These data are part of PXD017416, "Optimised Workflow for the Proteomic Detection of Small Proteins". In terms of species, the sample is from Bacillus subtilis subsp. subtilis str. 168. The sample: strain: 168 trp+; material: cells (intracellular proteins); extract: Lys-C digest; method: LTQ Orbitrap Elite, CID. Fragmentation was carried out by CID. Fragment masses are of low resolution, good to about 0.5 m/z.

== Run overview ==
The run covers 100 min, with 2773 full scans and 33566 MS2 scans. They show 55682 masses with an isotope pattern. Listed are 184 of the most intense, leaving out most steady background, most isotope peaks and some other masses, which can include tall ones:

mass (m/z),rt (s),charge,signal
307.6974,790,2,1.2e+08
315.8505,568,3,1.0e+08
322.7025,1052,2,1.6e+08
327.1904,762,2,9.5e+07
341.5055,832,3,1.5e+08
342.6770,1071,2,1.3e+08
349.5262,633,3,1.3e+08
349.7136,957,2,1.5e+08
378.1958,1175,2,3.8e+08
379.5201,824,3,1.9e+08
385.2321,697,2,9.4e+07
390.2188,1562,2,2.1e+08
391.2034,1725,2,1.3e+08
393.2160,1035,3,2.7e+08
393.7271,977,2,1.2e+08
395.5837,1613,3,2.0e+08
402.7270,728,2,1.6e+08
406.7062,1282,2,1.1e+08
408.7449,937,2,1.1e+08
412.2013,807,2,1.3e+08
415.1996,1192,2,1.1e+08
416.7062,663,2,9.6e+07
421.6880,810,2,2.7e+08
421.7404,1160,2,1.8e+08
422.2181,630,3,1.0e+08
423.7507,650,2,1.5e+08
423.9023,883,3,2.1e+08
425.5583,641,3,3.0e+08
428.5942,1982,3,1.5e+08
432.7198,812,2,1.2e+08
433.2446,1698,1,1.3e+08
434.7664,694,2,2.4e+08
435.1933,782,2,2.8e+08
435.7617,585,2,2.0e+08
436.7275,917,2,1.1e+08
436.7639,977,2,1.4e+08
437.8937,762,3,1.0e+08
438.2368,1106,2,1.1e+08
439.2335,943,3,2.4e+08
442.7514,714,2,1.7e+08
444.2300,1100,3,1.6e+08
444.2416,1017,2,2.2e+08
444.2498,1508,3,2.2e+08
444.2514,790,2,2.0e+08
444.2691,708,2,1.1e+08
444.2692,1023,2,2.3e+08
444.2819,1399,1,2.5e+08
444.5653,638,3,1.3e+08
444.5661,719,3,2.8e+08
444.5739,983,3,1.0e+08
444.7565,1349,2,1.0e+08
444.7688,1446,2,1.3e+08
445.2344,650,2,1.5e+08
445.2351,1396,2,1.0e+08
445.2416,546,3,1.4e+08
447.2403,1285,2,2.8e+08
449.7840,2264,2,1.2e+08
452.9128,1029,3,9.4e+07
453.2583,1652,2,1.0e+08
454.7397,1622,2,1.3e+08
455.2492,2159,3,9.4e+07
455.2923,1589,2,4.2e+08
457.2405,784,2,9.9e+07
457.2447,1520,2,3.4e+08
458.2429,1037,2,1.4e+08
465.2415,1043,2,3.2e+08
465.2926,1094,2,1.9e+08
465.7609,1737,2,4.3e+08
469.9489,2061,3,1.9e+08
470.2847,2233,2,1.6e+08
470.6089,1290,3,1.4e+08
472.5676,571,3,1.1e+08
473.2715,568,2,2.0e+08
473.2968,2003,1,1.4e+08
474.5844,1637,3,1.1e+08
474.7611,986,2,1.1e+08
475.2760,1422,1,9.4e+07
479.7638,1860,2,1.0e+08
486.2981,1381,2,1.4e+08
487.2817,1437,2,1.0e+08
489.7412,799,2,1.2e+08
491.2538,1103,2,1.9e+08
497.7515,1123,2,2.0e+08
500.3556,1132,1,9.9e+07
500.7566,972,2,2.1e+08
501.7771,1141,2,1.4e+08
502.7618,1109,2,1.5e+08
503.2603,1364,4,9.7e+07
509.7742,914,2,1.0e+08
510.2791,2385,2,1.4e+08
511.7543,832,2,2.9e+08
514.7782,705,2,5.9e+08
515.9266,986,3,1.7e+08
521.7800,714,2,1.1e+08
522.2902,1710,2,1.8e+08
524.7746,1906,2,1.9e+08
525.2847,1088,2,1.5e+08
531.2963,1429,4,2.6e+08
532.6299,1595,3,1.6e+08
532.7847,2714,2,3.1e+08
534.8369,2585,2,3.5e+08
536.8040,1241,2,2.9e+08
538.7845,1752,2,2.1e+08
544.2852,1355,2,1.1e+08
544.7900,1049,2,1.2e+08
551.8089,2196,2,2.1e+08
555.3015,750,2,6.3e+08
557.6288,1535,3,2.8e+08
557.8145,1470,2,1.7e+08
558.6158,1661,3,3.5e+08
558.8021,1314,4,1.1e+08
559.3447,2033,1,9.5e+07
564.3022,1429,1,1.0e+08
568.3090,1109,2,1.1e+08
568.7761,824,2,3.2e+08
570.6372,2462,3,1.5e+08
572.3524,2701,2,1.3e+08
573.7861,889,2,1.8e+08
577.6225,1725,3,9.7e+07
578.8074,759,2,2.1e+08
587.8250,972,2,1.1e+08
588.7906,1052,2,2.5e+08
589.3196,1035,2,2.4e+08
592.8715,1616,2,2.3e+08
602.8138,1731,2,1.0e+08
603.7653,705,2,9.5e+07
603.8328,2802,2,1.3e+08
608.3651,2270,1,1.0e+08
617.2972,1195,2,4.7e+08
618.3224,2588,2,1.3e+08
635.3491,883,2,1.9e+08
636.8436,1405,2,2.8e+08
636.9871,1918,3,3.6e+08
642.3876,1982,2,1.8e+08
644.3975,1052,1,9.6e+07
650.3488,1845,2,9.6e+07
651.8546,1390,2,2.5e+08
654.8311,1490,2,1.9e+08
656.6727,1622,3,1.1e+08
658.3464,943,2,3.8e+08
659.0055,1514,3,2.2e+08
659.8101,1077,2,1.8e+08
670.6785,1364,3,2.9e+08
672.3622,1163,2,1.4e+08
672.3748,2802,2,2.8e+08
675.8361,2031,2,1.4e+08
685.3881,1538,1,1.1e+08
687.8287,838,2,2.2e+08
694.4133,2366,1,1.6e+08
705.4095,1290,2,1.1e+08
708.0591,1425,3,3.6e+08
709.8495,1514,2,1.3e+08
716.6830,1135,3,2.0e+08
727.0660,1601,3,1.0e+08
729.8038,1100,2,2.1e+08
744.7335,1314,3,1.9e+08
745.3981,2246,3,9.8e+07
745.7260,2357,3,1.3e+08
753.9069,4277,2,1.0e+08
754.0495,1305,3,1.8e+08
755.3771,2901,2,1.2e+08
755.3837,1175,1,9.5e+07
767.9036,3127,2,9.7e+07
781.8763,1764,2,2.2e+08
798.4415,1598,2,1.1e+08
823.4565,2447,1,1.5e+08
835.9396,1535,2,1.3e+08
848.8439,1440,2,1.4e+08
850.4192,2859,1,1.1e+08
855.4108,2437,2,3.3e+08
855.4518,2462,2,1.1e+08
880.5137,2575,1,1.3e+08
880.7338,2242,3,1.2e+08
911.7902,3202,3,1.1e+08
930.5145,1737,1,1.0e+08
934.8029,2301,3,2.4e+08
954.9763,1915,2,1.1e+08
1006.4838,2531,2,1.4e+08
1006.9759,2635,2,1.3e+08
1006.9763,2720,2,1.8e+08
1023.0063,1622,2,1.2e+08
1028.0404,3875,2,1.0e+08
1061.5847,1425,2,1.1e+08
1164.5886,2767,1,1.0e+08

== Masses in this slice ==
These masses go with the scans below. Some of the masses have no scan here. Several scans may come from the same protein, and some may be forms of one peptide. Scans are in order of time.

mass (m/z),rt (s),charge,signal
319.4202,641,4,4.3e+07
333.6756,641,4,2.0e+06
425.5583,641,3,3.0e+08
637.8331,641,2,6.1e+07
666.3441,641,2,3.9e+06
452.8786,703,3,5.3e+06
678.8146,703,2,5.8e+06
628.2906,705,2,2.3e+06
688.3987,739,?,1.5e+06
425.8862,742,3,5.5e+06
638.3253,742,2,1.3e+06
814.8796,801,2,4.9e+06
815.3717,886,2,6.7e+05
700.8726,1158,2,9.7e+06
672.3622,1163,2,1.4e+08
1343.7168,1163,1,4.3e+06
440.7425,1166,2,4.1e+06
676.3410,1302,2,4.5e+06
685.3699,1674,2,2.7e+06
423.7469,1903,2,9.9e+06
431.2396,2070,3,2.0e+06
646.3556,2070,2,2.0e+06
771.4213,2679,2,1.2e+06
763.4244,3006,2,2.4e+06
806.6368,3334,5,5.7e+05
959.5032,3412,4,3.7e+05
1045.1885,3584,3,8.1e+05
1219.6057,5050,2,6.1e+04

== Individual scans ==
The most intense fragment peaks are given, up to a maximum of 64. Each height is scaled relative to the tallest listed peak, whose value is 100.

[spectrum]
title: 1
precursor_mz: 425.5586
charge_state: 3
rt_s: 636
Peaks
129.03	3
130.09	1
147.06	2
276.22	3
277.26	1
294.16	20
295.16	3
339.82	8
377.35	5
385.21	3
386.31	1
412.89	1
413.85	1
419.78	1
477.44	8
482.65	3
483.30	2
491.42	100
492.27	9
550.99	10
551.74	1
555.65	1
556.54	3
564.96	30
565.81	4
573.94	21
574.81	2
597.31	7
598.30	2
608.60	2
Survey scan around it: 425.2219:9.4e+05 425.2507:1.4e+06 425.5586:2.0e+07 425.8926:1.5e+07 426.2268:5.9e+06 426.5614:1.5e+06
Best hit: RNNPDRVEFK, 0.99
Peak labels: y1 = 147.06 | y2-H2O = 276.22 | y2 = 294.16 | y5^2+ = 339.82 | b6^2+ = 377.35 | b3 = 385.21 | b8^2+ = 491.42 | y9-H2O^2+ = 550.99 | b9^2+ = 564.96 | b5 = 597.31 | b5 isotope = 598.30

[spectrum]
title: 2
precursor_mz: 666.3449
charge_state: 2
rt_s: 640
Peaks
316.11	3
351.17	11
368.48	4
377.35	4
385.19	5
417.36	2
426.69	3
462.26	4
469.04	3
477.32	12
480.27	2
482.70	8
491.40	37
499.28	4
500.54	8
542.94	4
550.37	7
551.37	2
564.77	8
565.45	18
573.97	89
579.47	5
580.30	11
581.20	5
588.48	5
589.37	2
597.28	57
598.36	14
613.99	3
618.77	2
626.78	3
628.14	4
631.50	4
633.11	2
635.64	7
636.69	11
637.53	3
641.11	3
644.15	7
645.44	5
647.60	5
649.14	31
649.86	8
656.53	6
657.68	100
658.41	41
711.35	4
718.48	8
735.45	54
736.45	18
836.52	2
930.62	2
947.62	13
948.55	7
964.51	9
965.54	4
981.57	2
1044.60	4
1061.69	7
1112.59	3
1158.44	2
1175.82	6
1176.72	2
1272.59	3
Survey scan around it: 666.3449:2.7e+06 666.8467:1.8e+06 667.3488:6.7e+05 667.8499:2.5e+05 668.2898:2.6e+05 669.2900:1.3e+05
Best hit: unknown

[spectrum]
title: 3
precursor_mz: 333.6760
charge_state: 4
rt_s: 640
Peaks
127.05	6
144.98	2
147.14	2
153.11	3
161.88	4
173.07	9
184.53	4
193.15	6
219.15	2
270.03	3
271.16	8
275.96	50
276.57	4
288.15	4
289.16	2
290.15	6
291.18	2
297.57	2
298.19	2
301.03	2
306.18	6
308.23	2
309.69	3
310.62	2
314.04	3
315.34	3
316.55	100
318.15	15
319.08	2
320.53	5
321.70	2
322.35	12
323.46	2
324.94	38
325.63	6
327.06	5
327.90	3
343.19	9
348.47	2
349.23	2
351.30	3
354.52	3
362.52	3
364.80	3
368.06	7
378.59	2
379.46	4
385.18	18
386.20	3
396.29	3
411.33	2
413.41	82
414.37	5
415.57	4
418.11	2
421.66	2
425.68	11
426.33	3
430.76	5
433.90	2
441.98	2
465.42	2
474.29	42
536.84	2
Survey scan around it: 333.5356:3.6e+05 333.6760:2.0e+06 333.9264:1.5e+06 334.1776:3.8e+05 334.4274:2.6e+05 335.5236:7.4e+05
Best hit: unidentified

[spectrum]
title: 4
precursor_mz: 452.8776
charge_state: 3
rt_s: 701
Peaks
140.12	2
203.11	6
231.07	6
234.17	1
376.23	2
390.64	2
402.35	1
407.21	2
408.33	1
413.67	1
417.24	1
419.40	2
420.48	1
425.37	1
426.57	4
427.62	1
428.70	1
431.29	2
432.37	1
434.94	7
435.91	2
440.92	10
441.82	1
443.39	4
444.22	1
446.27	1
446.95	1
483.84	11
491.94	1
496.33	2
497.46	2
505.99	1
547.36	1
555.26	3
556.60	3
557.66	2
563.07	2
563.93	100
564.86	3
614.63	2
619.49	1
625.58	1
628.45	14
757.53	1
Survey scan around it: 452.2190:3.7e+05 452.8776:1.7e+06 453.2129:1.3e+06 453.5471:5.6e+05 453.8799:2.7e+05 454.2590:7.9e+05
Best hit: TEC[+57.0215]GERNYISK, 0.98
Peak labels: a2 = 203.11 | b2 = 231.07 | y8^2+ = 483.84 | y9^2+ = 563.93 | y10^2+ = 628.45

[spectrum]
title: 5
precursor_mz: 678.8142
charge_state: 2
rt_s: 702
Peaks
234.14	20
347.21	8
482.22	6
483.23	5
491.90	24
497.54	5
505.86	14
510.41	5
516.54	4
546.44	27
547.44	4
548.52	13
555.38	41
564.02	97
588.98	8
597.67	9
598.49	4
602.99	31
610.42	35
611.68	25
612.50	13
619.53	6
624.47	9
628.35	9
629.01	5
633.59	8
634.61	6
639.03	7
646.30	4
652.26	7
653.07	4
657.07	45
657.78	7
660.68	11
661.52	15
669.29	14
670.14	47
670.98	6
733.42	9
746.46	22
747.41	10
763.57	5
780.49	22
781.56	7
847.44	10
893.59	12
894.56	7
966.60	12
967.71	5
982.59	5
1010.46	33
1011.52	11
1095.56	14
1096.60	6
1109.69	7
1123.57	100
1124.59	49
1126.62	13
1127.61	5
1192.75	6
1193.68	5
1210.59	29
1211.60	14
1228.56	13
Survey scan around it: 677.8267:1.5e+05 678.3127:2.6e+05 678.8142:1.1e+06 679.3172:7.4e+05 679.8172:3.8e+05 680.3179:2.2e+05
Best hit: TEC[+57.0215]GERNYISK, 0.99
Peak labels: y2 = 234.14 | y3 = 347.21 | b8^2+ = 505.86 | y4 = 510.41 | y9^2+ = 564.02 | y5 = 624.47 | y10^2+ = 628.35 | prec-H2O^2+ = 670.14 | b6 = 733.42 | y6-NH3 = 763.57 | y6 = 780.49 | y6 isotope = 781.56 | b7 = 847.44 | y8 = 966.60 | y8 isotope = 967.71 | b8 = 1010.46 | b8 isotope = 1011.52 | a9 = 1095.56 | y9-NH3 = 1109.69 | b9 = 1123.57 | b9 isotope = 1124.59 | y9 = 1126.62 | y9 isotope = 1127.61 | b10 = 1210.59 | b10 isotope = 1211.60

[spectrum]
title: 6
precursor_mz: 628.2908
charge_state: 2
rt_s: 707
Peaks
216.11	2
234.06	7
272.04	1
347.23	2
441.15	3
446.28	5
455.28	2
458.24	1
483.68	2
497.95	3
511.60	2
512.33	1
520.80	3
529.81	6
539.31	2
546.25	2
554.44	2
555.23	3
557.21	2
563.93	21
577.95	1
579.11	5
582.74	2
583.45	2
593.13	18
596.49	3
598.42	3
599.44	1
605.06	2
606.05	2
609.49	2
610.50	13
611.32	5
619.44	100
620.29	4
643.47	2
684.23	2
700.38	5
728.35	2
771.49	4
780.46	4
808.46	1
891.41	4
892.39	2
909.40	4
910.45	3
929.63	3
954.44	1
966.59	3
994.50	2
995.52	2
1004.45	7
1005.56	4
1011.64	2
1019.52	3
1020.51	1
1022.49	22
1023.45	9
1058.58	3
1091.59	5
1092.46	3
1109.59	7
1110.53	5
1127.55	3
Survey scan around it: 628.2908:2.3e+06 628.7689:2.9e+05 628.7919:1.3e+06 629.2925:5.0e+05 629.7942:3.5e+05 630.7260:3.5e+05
Compared with scan 5, this peptide measures about 101.05 Da lighter. The peaks in common include that scan's y2, y6, y8 and y9^2+. Shifted by that mass: that scan's b9 to 1022.49 (b8 here).
Best hit: EC[+57.0215]GERNYISK, 0.99
Peak labels: y2-H2O = 216.11 | y2 = 234.06 | y9^2+ = 563.93 | prec-H2O^2+ = 619.44 | y6 = 780.46 | y8 = 966.59 | b8-H2O = 1004.45 | b8 = 1022.49 | b8 isotope = 1023.45 | b9-H2O = 1091.59

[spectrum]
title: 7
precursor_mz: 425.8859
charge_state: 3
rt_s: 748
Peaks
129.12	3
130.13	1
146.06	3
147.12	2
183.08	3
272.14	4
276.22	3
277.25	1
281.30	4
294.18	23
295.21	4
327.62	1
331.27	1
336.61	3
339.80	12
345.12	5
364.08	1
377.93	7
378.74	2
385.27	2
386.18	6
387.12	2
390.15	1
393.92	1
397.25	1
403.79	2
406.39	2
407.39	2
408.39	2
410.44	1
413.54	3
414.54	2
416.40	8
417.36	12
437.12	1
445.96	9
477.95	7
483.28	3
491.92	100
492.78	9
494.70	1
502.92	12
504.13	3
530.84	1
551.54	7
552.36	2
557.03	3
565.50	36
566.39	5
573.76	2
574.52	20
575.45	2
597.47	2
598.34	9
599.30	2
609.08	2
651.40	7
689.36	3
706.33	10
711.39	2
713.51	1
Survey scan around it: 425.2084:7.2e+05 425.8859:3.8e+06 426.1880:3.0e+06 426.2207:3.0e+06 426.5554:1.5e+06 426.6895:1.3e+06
Relative to scan 1, this peptide measures about 0.98 Da heavier. Shared peaks include scan 1's b8^2+, y2 and y5^2+.
Best hit: RN[+0.9840]NPDRVEFK, 0.95; alternatively RNN[+0.9840]PDRVEFK, 0.05
The fragments leave the site open.
Peak labels (first sequence): b2 = 272.14 | y2-H2O = 276.22 | y2 = 294.18 | y5^2+ = 339.80 | b3 = 386.18 | b3 isotope = 387.12 | y7^2+ = 445.96 | b4 = 483.28 | b8^2+ = 491.92 | y8^2+ = 502.92 | b9^2+ = 565.50 | b5 = 598.34 | b5 isotope = 599.30

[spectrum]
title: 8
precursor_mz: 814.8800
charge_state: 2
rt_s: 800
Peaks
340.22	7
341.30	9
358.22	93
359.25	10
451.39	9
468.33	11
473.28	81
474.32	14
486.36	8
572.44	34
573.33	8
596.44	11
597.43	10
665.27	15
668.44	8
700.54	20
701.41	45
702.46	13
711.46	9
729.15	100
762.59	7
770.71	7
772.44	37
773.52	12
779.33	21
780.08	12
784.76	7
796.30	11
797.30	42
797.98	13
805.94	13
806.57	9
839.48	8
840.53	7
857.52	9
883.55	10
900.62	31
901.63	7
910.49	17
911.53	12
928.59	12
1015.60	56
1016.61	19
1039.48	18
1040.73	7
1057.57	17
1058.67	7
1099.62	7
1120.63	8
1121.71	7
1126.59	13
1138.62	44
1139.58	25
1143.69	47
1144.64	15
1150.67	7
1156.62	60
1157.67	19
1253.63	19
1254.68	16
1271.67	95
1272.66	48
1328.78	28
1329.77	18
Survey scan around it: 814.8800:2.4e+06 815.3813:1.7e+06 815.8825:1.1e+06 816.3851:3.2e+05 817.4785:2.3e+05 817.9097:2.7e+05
Best hit: ATGAGQQDQAEVDPNK, 0.99
Peak labels: b5-H2O = 340.22 | y3-NH3 = 341.30 | b5 or y3 = 358.22 | b6-H2O = 468.33 | y4 = 473.28 | y4 isotope = 474.32 | b6 = 486.36 | y5 = 572.44 | y5 isotope = 573.33 | b7-H2O = 596.44 | y13^2+ = 700.54 | y6 = 701.41 | y6 isotope = 702.46 | b8-H2O = 711.46 | y14^2+ = 729.15 | y7 = 772.44 | y7 isotope = 773.52 | prec-H2O^2+ = 805.94 | b9-H2O = 839.48 | b9 = 857.52 | y8-NH3 = 883.55 | y8 = 900.62 | y8 isotope = 901.63 | b10-H2O = 910.49 | b10-H2O isotope = 911.53 | b10 = 928.59 | y9 = 1015.60 | y9 isotope = 1016.61 | b11-H2O = 1039.48 | b11 = 1057.57 | b11 isotope = 1058.67 | y10-NH3 = 1126.59 | b12-H2O = 1138.62 | y10 = 1143.69 | y10 isotope = 1144.64 | b12 = 1156.62 | b12 isotope = 1157.67 | b13-H2O or y11-H2O = 1253.63 | y11 = 1271.67 | y11 isotope = 1272.66 | y12 = 1328.78 | y12 isotope = 1329.77

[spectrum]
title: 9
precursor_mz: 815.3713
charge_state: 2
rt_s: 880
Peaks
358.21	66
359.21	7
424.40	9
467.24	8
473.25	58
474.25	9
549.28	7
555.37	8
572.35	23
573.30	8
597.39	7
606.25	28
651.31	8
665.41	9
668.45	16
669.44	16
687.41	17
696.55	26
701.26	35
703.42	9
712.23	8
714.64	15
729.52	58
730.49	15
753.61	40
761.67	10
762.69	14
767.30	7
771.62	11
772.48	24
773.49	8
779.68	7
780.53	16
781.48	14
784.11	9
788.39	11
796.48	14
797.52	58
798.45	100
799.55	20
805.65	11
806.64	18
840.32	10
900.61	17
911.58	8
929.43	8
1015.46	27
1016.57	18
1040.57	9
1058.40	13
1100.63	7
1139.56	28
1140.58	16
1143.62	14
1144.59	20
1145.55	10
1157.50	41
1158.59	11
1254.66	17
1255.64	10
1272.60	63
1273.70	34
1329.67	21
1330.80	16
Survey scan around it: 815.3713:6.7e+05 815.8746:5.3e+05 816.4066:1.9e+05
Best hit: ATGAGQQ[+0.9840]DQAEVDPNK, 0.40; alternatively ATGAGQ[+0.9840]QDQAEVDPNK, 0.35
The fragments leave the site open.
Peak labels (first sequence): y3 or b5 = 358.21 | y4 = 473.25 | y4 isotope = 474.25 | y5-NH3 = 555.37 | y5 = 572.35 | y5 isotope = 573.30 | b7-H2O = 597.39 | y12^2+ = 665.41 | y6 = 701.26 | b8-H2O = 712.23 | y14^2+ = 729.52 | y7 = 772.48 | y7 isotope = 773.49 | prec-H2O^2+ = 806.64 | b9-H2O = 840.32 | y8 = 900.61 | b10 = 929.43 | y9 = 1015.46 | y9 isotope = 1016.57 | b11 = 1058.40 | b12-H2O = 1139.56 | b12-H2O isotope = 1140.58 | y10 = 1144.59 | y10 isotope = 1145.55 | b12 = 1157.50 | b12 isotope = 1158.59 | y11 = 1272.60 | y11 isotope = 1273.70 | y12 = 1329.67 | y12 isotope = 1330.80

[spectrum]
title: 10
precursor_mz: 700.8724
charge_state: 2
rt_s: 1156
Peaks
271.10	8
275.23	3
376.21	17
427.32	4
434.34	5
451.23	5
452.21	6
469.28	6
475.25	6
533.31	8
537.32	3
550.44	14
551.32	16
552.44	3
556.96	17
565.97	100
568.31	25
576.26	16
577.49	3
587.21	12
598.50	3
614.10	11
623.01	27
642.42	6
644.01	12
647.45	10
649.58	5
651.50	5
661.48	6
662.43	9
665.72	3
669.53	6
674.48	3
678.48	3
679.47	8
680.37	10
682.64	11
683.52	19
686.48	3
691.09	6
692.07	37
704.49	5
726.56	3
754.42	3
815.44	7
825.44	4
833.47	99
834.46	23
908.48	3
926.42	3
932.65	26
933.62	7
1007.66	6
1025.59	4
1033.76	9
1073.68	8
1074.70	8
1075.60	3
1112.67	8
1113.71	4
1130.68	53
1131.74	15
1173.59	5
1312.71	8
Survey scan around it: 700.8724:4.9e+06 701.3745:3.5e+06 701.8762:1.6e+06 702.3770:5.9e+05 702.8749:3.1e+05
Best hit: not identified

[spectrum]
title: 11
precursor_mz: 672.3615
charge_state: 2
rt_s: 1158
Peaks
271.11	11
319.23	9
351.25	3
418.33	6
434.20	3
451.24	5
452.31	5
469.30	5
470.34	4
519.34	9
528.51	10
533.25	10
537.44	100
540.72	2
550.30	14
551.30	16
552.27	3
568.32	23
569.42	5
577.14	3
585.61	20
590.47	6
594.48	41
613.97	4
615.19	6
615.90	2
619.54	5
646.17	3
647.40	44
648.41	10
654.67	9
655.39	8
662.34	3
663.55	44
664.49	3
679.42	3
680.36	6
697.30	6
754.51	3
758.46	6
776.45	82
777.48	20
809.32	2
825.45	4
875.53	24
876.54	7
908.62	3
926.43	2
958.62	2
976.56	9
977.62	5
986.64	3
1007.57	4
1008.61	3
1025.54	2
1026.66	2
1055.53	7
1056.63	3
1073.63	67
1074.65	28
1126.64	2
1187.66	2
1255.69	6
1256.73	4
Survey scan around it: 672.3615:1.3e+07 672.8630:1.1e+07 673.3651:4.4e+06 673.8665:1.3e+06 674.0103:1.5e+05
Best hit: VGNPTVEGATVTAK, 0.99
Peak labels: b3 = 271.11 | y3 = 319.23 | b4-NH3 = 351.25 | y4 = 418.33 | b5-H2O = 451.24 | b5-NH3 = 452.31 | b5 = 469.30 | y5 = 519.34 | y11-H2O^2+ = 528.51 | y11^2+ = 537.44 | b6-H2O = 550.30 | b6-NH3 = 551.30 | b6-NH3 isotope = 552.27 | b6 = 568.32 | b6 isotope = 569.42 | y12-H2O^2+ = 585.61 | y6 = 590.47 | y12^2+ = 594.48 | y7 = 647.40 | y7 isotope = 648.41 | prec-H2O^2+ = 663.55 | b7-H2O = 679.42 | b7-NH3 = 680.36 | b7 = 697.30 | b8 = 754.51 | y8-H2O = 758.46 | y8 = 776.45 | y8 isotope = 777.48 | b9 = 825.45 | y9 = 875.53 | y9 isotope = 876.54 | b10-H2O = 908.62 | b10 = 926.43 | y10-H2O = 958.62 | y10 = 976.56 | y10 isotope = 977.62 | b11-H2O = 1007.57 | b11 = 1025.54 | y11-H2O = 1055.53 | y11 = 1073.63 | y11 isotope = 1074.65 | b12 = 1126.64 | y12 = 1187.66

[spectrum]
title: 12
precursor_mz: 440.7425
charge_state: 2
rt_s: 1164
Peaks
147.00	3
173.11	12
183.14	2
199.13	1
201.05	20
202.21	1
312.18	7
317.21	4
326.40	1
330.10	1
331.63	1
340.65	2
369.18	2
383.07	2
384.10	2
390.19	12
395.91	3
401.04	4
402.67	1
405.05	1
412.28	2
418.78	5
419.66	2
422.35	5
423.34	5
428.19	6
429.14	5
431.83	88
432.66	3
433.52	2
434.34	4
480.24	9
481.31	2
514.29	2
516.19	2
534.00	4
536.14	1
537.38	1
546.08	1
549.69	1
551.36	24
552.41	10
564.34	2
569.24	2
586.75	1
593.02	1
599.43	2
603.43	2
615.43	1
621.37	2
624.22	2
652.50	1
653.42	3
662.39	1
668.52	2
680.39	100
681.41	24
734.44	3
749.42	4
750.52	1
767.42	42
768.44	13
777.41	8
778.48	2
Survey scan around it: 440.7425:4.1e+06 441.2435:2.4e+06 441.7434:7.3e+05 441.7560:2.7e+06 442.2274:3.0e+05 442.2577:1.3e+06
Best hit: LSEAYGIK, 0.99
Peak labels: y1 = 147.00 | a2 = 173.11 | b2-H2O = 183.14 | b2 = 201.05 | b3-H2O = 312.18 | y3 = 317.21 | b4 = 401.04 | prec-H2O^2+ = 431.83 | y4 = 480.24 | y4 isotope = 481.31 | y5 = 551.36 | y5 isotope = 552.41 | b5 = 564.34 | y6 = 680.39 | y6 isotope = 681.41 | b7 = 734.44 | y7-H2O = 749.42 | y7-H2O isotope = 750.52 | y7 = 767.42 | y7 isotope = 768.44

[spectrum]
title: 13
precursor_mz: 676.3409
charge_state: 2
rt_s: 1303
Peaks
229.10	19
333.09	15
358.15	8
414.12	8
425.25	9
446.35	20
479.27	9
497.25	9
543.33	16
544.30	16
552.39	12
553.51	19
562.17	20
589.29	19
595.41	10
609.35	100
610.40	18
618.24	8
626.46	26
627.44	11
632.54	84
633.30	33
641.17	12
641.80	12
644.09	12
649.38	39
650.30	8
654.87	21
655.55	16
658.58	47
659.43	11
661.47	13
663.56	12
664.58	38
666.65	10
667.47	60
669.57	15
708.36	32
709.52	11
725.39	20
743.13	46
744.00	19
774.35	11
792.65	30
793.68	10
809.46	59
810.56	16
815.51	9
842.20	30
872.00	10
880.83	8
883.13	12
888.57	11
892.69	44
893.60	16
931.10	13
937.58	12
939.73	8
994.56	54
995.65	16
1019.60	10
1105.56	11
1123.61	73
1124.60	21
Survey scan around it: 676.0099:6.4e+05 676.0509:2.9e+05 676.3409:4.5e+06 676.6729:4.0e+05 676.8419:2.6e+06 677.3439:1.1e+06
Best hit: VEEGQTVYIE[+57.0215]K, 0.70
Peak labels: b2 = 229.10 | y2 = 333.09 | b3 = 358.15 | y3 = 446.35 | b5 = 543.33 | y4 = 609.35 | y4 isotope = 610.40 | prec-H2O^2+ = 667.47 | y5 = 708.36 | y5 isotope = 709.52 | b7-H2O = 725.39 | y6 = 809.46 | y6 isotope = 810.56 | y7 = 937.58 | y8 = 994.56 | y8 isotope = 995.65 | b9 = 1019.60 | y9-H2O = 1105.56 | y9 = 1123.61 | y9 isotope = 1124.60

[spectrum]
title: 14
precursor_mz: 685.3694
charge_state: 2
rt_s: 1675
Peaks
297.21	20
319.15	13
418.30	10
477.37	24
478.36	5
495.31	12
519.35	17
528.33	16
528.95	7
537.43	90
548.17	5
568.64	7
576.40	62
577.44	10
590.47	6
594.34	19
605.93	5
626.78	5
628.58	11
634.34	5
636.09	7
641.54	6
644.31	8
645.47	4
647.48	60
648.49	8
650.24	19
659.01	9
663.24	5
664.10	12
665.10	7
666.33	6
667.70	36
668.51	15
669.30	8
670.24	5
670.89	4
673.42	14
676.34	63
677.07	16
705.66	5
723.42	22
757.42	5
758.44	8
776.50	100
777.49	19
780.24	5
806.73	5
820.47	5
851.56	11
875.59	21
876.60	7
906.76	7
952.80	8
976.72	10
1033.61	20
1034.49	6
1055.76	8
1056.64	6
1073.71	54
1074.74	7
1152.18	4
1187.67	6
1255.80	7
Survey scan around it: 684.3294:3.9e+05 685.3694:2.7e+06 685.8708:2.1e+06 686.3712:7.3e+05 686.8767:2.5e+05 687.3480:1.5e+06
Relative to scan 11, the neutral mass is about 26.02 Da heavier. Shared peaks include scan 11's y6, y7, y8, y9, y10, y11, y11^2+ and y12. Moved by the same mass: that scan's b3 to 297.21, b5 to 495.31, b6 to 594.34, b7 to 723.42, b9 to 851.56.
Best hit: [+26.0157]-VGNPTVEGATVTAK, 0.85
Peak labels: b3 = 297.21 | y3 = 319.15 | y4 = 418.30 | b5-H2O = 477.37 | b5 = 495.31 | y5 = 519.35 | y11-H2O^2+ = 528.33 | y11^2+ = 537.43 | b6-H2O = 576.40 | y6 = 590.47 | b6 = 594.34 | y7 = 647.48 | y7 isotope = 648.49 | prec-H2O^2+ = 676.34 | b7 = 723.42 | y8-H2O = 758.44 | y8 = 776.50 | y8 isotope = 777.49 | b9 = 851.56 | y9 = 875.59 | y9 isotope = 876.60 | y10 = 976.72 | b11-H2O = 1033.61 | y11 = 1073.71 | y11 isotope = 1074.74 | y12 = 1187.67

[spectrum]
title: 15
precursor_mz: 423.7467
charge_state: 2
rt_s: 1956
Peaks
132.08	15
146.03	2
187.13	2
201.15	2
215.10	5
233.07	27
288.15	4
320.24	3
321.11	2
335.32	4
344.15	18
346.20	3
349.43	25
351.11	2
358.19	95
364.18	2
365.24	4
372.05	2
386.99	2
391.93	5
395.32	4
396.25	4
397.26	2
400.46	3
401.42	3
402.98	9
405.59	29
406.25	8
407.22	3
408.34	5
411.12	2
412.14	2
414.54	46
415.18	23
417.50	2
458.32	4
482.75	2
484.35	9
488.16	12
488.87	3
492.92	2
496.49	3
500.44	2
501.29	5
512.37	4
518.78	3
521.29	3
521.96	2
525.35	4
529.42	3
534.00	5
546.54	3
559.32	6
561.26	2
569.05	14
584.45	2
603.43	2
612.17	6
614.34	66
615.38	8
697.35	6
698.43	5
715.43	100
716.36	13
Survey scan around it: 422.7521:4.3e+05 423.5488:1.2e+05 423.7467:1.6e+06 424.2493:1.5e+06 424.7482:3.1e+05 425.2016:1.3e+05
Best hit: RMVNITL, 0.40; alternatively MRVNITL, 0.35
These differ by one swap of neighbours.
Peak labels (first sequence): y1 = 132.08 | y2-H2O = 215.10 | y2 = 233.07 | b2 = 288.15 | y3 = 346.20 | b6^2+ = 358.19 | prec-H2O^2+ = 414.54 | b4 = 501.29 | y5 = 559.32 | b5 = 614.34 | b5 isotope = 615.38 | b6-H2O = 697.35 | b6 = 715.43 | b6 isotope = 716.36

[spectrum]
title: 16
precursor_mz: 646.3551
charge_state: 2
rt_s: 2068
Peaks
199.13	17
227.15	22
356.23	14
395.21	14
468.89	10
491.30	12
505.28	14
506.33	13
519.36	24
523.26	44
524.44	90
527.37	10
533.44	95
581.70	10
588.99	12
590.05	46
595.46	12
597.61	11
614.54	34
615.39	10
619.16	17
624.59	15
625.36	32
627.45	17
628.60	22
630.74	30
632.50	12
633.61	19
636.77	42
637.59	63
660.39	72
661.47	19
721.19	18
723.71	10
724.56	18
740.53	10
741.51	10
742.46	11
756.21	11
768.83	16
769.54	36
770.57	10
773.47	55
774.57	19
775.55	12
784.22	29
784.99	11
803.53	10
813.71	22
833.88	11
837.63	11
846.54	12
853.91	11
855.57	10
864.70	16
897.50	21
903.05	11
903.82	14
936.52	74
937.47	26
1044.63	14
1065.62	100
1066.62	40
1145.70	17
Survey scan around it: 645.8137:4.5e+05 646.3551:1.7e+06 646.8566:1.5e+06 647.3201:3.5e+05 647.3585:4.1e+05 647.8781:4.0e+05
Best hit: LIEYIHQFTK, 0.99
Peak labels: a2 = 199.13 | b2 = 227.15 | b3 = 356.23 | y3 = 395.21 | y7^2+ = 468.89 | a4 = 491.30 | y4-H2O = 505.28 | b4 = 519.36 | y4 = 523.26 | y8^2+ = 533.44 | y9^2+ = 590.05 | b5 = 632.50 | prec-H2O^2+ = 637.59 | y5 = 660.39 | y5 isotope = 661.47 | b6 = 769.54 | b6 isotope = 770.57 | y6 = 773.47 | y6 isotope = 774.57 | b7 = 897.50 | y7 = 936.52 | y7 isotope = 937.47 | b8 = 1044.63 | y8 = 1065.62 | y8 isotope = 1066.62 | b9 = 1145.70

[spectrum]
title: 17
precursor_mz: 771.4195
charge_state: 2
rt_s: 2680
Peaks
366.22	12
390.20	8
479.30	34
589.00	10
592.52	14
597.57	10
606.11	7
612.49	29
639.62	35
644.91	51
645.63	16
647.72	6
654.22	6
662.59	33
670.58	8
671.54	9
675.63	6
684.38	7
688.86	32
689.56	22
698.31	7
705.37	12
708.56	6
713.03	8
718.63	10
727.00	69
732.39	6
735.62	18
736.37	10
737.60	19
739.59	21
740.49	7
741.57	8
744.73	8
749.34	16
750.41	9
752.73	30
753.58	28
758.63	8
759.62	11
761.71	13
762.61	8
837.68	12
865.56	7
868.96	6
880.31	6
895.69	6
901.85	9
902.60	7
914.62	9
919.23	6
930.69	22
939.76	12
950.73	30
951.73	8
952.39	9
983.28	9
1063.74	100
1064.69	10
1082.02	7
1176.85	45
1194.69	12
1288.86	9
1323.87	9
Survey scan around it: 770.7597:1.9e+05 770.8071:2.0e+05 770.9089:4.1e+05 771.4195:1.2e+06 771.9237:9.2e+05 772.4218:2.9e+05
Best hit: RLLNDPQLILM[+15.9949]EA, 0.99
Peak labels: y3 = 366.22 | y4 = 479.30 | b10^2+ = 589.00 | y5 = 592.52 | b5 = 612.49 | b11^2+ = 662.59 | y6 = 705.37 | b12^2+ = 727.00 | b7 = 837.68 | y8 = 930.69 | b8 = 950.73 | b8 isotope = 951.73 | b9 = 1063.74 | b9 isotope = 1064.69 | b10 = 1176.85 | b11 = 1323.87

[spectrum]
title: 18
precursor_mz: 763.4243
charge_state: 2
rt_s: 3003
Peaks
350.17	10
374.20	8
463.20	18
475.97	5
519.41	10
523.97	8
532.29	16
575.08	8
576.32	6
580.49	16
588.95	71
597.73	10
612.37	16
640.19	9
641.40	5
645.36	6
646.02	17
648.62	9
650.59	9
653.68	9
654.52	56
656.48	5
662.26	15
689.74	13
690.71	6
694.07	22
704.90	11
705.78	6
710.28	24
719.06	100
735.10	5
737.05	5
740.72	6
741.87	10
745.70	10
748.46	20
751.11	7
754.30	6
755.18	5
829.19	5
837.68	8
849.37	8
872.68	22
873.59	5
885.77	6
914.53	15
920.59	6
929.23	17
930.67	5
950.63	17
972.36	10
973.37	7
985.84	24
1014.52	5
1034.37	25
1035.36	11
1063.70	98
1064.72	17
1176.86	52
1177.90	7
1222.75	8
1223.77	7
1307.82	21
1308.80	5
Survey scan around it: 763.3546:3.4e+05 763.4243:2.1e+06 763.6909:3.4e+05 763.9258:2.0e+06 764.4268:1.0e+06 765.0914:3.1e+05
Relative to scan 17, the neutral mass is about 15.99 Da lighter. Shared peaks include that scan's b5, b8, b9, b10 and b10^2+. Shifted by that mass, divided by the ion's charge: that scan's b11 to 1307.82, b11^2+ to 654.52, b12^2+ to 719.06, y3 to 350.17, y4 to 463.20.
Best hit: RLLNDPQLILMEA, 0.99
Peak labels: y3 = 350.17 | y4 = 463.20 | b10^2+ = 588.95 | b5 = 612.37 | b11^2+ = 654.52 | b12^2+ = 719.06 | y8 = 914.53 | b8 = 950.63 | b9 = 1063.70 | b9 isotope = 1064.72 | b10 = 1176.86 | b10 isotope = 1177.90 | b11 = 1307.82 | b11 isotope = 1308.80

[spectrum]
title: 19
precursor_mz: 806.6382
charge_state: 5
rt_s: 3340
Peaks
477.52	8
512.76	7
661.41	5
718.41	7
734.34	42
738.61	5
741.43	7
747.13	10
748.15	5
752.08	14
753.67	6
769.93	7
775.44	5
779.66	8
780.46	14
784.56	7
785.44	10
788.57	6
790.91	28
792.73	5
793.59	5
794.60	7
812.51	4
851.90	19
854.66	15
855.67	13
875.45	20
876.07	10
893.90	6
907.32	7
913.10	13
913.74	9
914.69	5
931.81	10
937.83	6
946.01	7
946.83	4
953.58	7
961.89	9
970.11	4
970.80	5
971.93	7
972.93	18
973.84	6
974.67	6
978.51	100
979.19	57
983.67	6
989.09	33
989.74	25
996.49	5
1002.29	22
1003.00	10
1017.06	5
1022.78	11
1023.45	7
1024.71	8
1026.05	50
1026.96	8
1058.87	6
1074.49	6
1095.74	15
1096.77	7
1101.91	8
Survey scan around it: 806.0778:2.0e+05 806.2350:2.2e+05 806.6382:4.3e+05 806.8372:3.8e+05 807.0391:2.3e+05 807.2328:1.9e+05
Best hit: AIVRDGEIVAAPVLALSLSFDHRMIDGATAQNALNHIK selected as M+2, 0.85
Peak labels: b7 = 741.43 | y20^3+ = 747.13 | b8 = 854.66 | y24^3+ = 875.45 | y25^3+ = 913.10 | b9 = 953.58 | y27^3+ = 978.51 | y18^2+ or b20-H2O^2+ = 1003.00 | b10 = 1024.71 | b11 = 1095.74 | b11 isotope = 1096.77

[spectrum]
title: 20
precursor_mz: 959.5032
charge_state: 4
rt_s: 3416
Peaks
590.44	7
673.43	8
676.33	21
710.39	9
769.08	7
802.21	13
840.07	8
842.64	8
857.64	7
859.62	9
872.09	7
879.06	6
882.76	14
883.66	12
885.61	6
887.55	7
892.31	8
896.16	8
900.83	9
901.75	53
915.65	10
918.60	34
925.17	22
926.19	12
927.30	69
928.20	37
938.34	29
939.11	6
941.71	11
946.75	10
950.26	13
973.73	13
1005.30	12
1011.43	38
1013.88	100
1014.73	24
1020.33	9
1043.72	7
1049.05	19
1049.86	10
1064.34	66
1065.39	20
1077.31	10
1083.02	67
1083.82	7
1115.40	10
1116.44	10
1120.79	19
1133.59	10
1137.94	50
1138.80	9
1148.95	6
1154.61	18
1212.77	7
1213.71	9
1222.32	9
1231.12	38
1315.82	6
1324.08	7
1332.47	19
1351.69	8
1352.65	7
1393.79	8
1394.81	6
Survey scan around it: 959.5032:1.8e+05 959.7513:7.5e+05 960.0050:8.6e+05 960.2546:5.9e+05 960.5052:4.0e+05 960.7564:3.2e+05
Best hit: GASC[+57.0215]TITNIGSAGGQWFTPVINHPEVAILGIGRIAEK, 0.90
Peak labels: b6 = 590.44 | y6 = 673.43 | y19^3+ = 676.33 | y15^2+ = 802.21 | y24^3+ = 882.76 | y25^3+ = 901.75 | y17^2+ = 915.65 | b9 = 918.60 | y19^2+ = 1013.88 | y30^3+ = 1049.05 | y20^2+ = 1064.34 | y31^3+ = 1083.02 | b12-NH3 = 1116.44 | b12 = 1133.59 | y21^2+ = 1137.94 | y22^2+ = 1231.12

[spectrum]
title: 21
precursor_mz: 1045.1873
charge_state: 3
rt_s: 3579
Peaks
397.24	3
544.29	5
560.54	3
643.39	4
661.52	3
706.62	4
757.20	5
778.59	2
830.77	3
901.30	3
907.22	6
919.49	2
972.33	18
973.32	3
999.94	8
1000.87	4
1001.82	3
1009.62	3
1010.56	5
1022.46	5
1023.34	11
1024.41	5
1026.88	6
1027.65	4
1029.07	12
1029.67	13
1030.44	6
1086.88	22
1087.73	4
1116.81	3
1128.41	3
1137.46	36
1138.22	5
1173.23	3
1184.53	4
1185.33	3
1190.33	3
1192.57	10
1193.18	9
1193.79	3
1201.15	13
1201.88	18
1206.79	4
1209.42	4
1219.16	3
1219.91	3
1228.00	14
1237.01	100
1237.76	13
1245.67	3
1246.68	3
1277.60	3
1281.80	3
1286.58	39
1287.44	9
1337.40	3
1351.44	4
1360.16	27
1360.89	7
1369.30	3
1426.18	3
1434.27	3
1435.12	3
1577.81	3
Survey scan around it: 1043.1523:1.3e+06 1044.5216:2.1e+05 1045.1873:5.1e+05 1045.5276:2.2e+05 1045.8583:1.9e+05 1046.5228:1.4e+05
Best hit: EDGIFVAQTDNPWFTPELITN[+0.9840]VQRDVK, 0.40; alternatively EDGIFVAQTDNPWFTPELITNVQ[+0.9840]RDVK, 0.35; alternatively EDGIFVAQTDN[+0.9840]PWFTPELITNVQRDVK, 0.05
The fragments leave the site open.
Peak labels (first sequence): b4-H2O = 397.24 | b5-H2O = 544.29 | y16^2+ = 972.33 | y17^2+ = 1029.67 | y18^2+ = 1086.88 | y19^2+ = 1137.46 | y20-H2O^2+ = 1192.57 | y20^2+ = 1201.88 | y21-H2O^2+ = 1228.00 | y21^2+ = 1237.01 | y22^2+ = 1286.58 | y23^2+ = 1360.16

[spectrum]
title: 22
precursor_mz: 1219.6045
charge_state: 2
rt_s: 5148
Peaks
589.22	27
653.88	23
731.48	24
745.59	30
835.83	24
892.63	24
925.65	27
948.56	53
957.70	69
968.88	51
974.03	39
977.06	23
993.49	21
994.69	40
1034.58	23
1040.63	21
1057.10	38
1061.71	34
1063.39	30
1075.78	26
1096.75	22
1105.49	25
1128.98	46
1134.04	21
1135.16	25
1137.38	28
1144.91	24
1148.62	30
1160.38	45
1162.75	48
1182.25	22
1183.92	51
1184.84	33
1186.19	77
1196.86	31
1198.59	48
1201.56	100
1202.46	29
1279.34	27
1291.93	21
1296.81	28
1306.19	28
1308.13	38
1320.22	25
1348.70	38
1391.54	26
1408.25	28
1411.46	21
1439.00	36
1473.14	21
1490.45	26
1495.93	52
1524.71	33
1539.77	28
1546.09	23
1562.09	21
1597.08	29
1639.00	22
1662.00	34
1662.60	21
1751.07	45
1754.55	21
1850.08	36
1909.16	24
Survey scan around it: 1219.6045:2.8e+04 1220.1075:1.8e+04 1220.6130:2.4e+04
Best hit: unassigned

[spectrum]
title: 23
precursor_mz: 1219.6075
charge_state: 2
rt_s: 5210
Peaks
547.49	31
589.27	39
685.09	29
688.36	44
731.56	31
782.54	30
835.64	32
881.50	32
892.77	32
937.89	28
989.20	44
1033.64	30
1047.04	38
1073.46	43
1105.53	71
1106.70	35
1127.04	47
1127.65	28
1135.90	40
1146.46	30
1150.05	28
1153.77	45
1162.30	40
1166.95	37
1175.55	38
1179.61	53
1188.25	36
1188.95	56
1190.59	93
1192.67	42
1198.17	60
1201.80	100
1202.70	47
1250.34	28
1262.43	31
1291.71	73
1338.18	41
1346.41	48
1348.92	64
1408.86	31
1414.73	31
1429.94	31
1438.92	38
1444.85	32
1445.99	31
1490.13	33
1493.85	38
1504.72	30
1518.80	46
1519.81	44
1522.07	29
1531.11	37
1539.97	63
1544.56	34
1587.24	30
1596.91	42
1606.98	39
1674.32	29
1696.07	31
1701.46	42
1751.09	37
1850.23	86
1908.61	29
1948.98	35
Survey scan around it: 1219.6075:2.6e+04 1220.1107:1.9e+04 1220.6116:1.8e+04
Best hit: LAAE[+57.0215]AGETVTFEDVLFVGGDNVK, 0.15; alternatively LAAEAGE[+57.0215]TVTFEDVLFVGGDNVK, 0.15; alternatively [+57.0215]-LAAEAGETVTFEDVLFVGGDNVK, 0.10
The fragments leave the site open.
Peak labels (first sequence): y6 = 589.27 | y7 = 688.36 | b8-H2O = 782.54 | y8 = 835.64 | b9-H2O = 881.50 | y21^2+ = 1127.65 | y12 = 1291.71 | y13 = 1438.92 | y14 = 1539.97 | b16 = 1751.09

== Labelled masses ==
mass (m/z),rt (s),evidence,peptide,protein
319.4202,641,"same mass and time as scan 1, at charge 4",RNNPDRVEFK,rpmGA
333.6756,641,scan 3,unlabelled,-
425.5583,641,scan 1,RNNPDRVEFK,rpmGA
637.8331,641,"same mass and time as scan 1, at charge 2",RNNPDRVEFK,rpmGA
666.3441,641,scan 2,unlabelled,-
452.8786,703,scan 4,TEC[+57.0215]GERNYISK,rpmGA
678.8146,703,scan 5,TEC[+57.0215]GERNYISK,rpmGA
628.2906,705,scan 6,EC[+57.0215]GERNYISK,rpmGA
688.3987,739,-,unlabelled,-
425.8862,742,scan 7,RN[+0.9840]NPDRVEFK (site uncertain),rpmGA
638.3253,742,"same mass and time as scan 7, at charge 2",RN[+0.9840]NPDRVEFK (site uncertain),rpmGA
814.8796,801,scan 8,ATGAGQQDQAEVDPNK,pdhC
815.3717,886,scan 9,ATGAGQQ[+0.9840]DQAEVDPNK (only a guess),"pdhC, if the peptide is right"
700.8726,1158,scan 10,unlabelled,-
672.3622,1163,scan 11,VGNPTVEGATVTAK,rplU
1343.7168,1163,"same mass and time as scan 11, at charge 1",VGNPTVEGATVTAK,rplU
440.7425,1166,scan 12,LSEAYGIK,ilvB
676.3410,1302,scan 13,VEEGQTVYIE[+57.0215]K (uncertain),"rplU, if the peptide is right"
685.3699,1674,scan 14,[+26.0157]-VGNPTVEGATVTAK,rplU
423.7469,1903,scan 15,RMVNITL (only a guess),-
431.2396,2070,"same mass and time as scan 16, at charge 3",LIEYIHQFTK,ilvB
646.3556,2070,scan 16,LIEYIHQFTK,ilvB
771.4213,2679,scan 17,RLLNDPQLILM[+15.9949]EA,pdhC
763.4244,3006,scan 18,RLLNDPQLILMEA,pdhC
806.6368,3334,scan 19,AIVRDGEIVAAPVLALSLSFDHRMIDGATAQNALNHIK selected as M+2,pdhC
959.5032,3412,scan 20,GASC[+57.0215]TITNIGSAGGQWFTPVINHPEVAILGIGRIAEK,pdhC
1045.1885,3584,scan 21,EDGIFVAQTDNPWFTPELITN[+0.9840]VQRDVK (only a guess),"speE, if the peptide is right"
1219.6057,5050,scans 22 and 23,LAAE[+57.0215]AGETVTFEDVLFVGGDNVK (only a guess),"rplU, if the peptide is right"

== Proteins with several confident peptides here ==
- Scans 1, 4, 5, 6 and 7: 3 peptides of Large ribosomal subunit protein bL33A (rpmGA, P56849). These scans cover residues 10-20 and 24-33 of its 49 residues.
- Scans 8, 17, 18, 19 and 20: 4 peptides of Dihydrolipoyllysine-residue acetyltransferase component of pyruvate dehydrogenase complex (pdhC, P21883). These scans cover residues 123-138 and 355-442 of its 442 residues. Scan 9 may belong here too.
- Scans 12 and 16: 2 peptides of Acetolactate synthase large subunit (ilvB, P37251). These scans cover residues 383-392 and 513-520 of its 574 residues.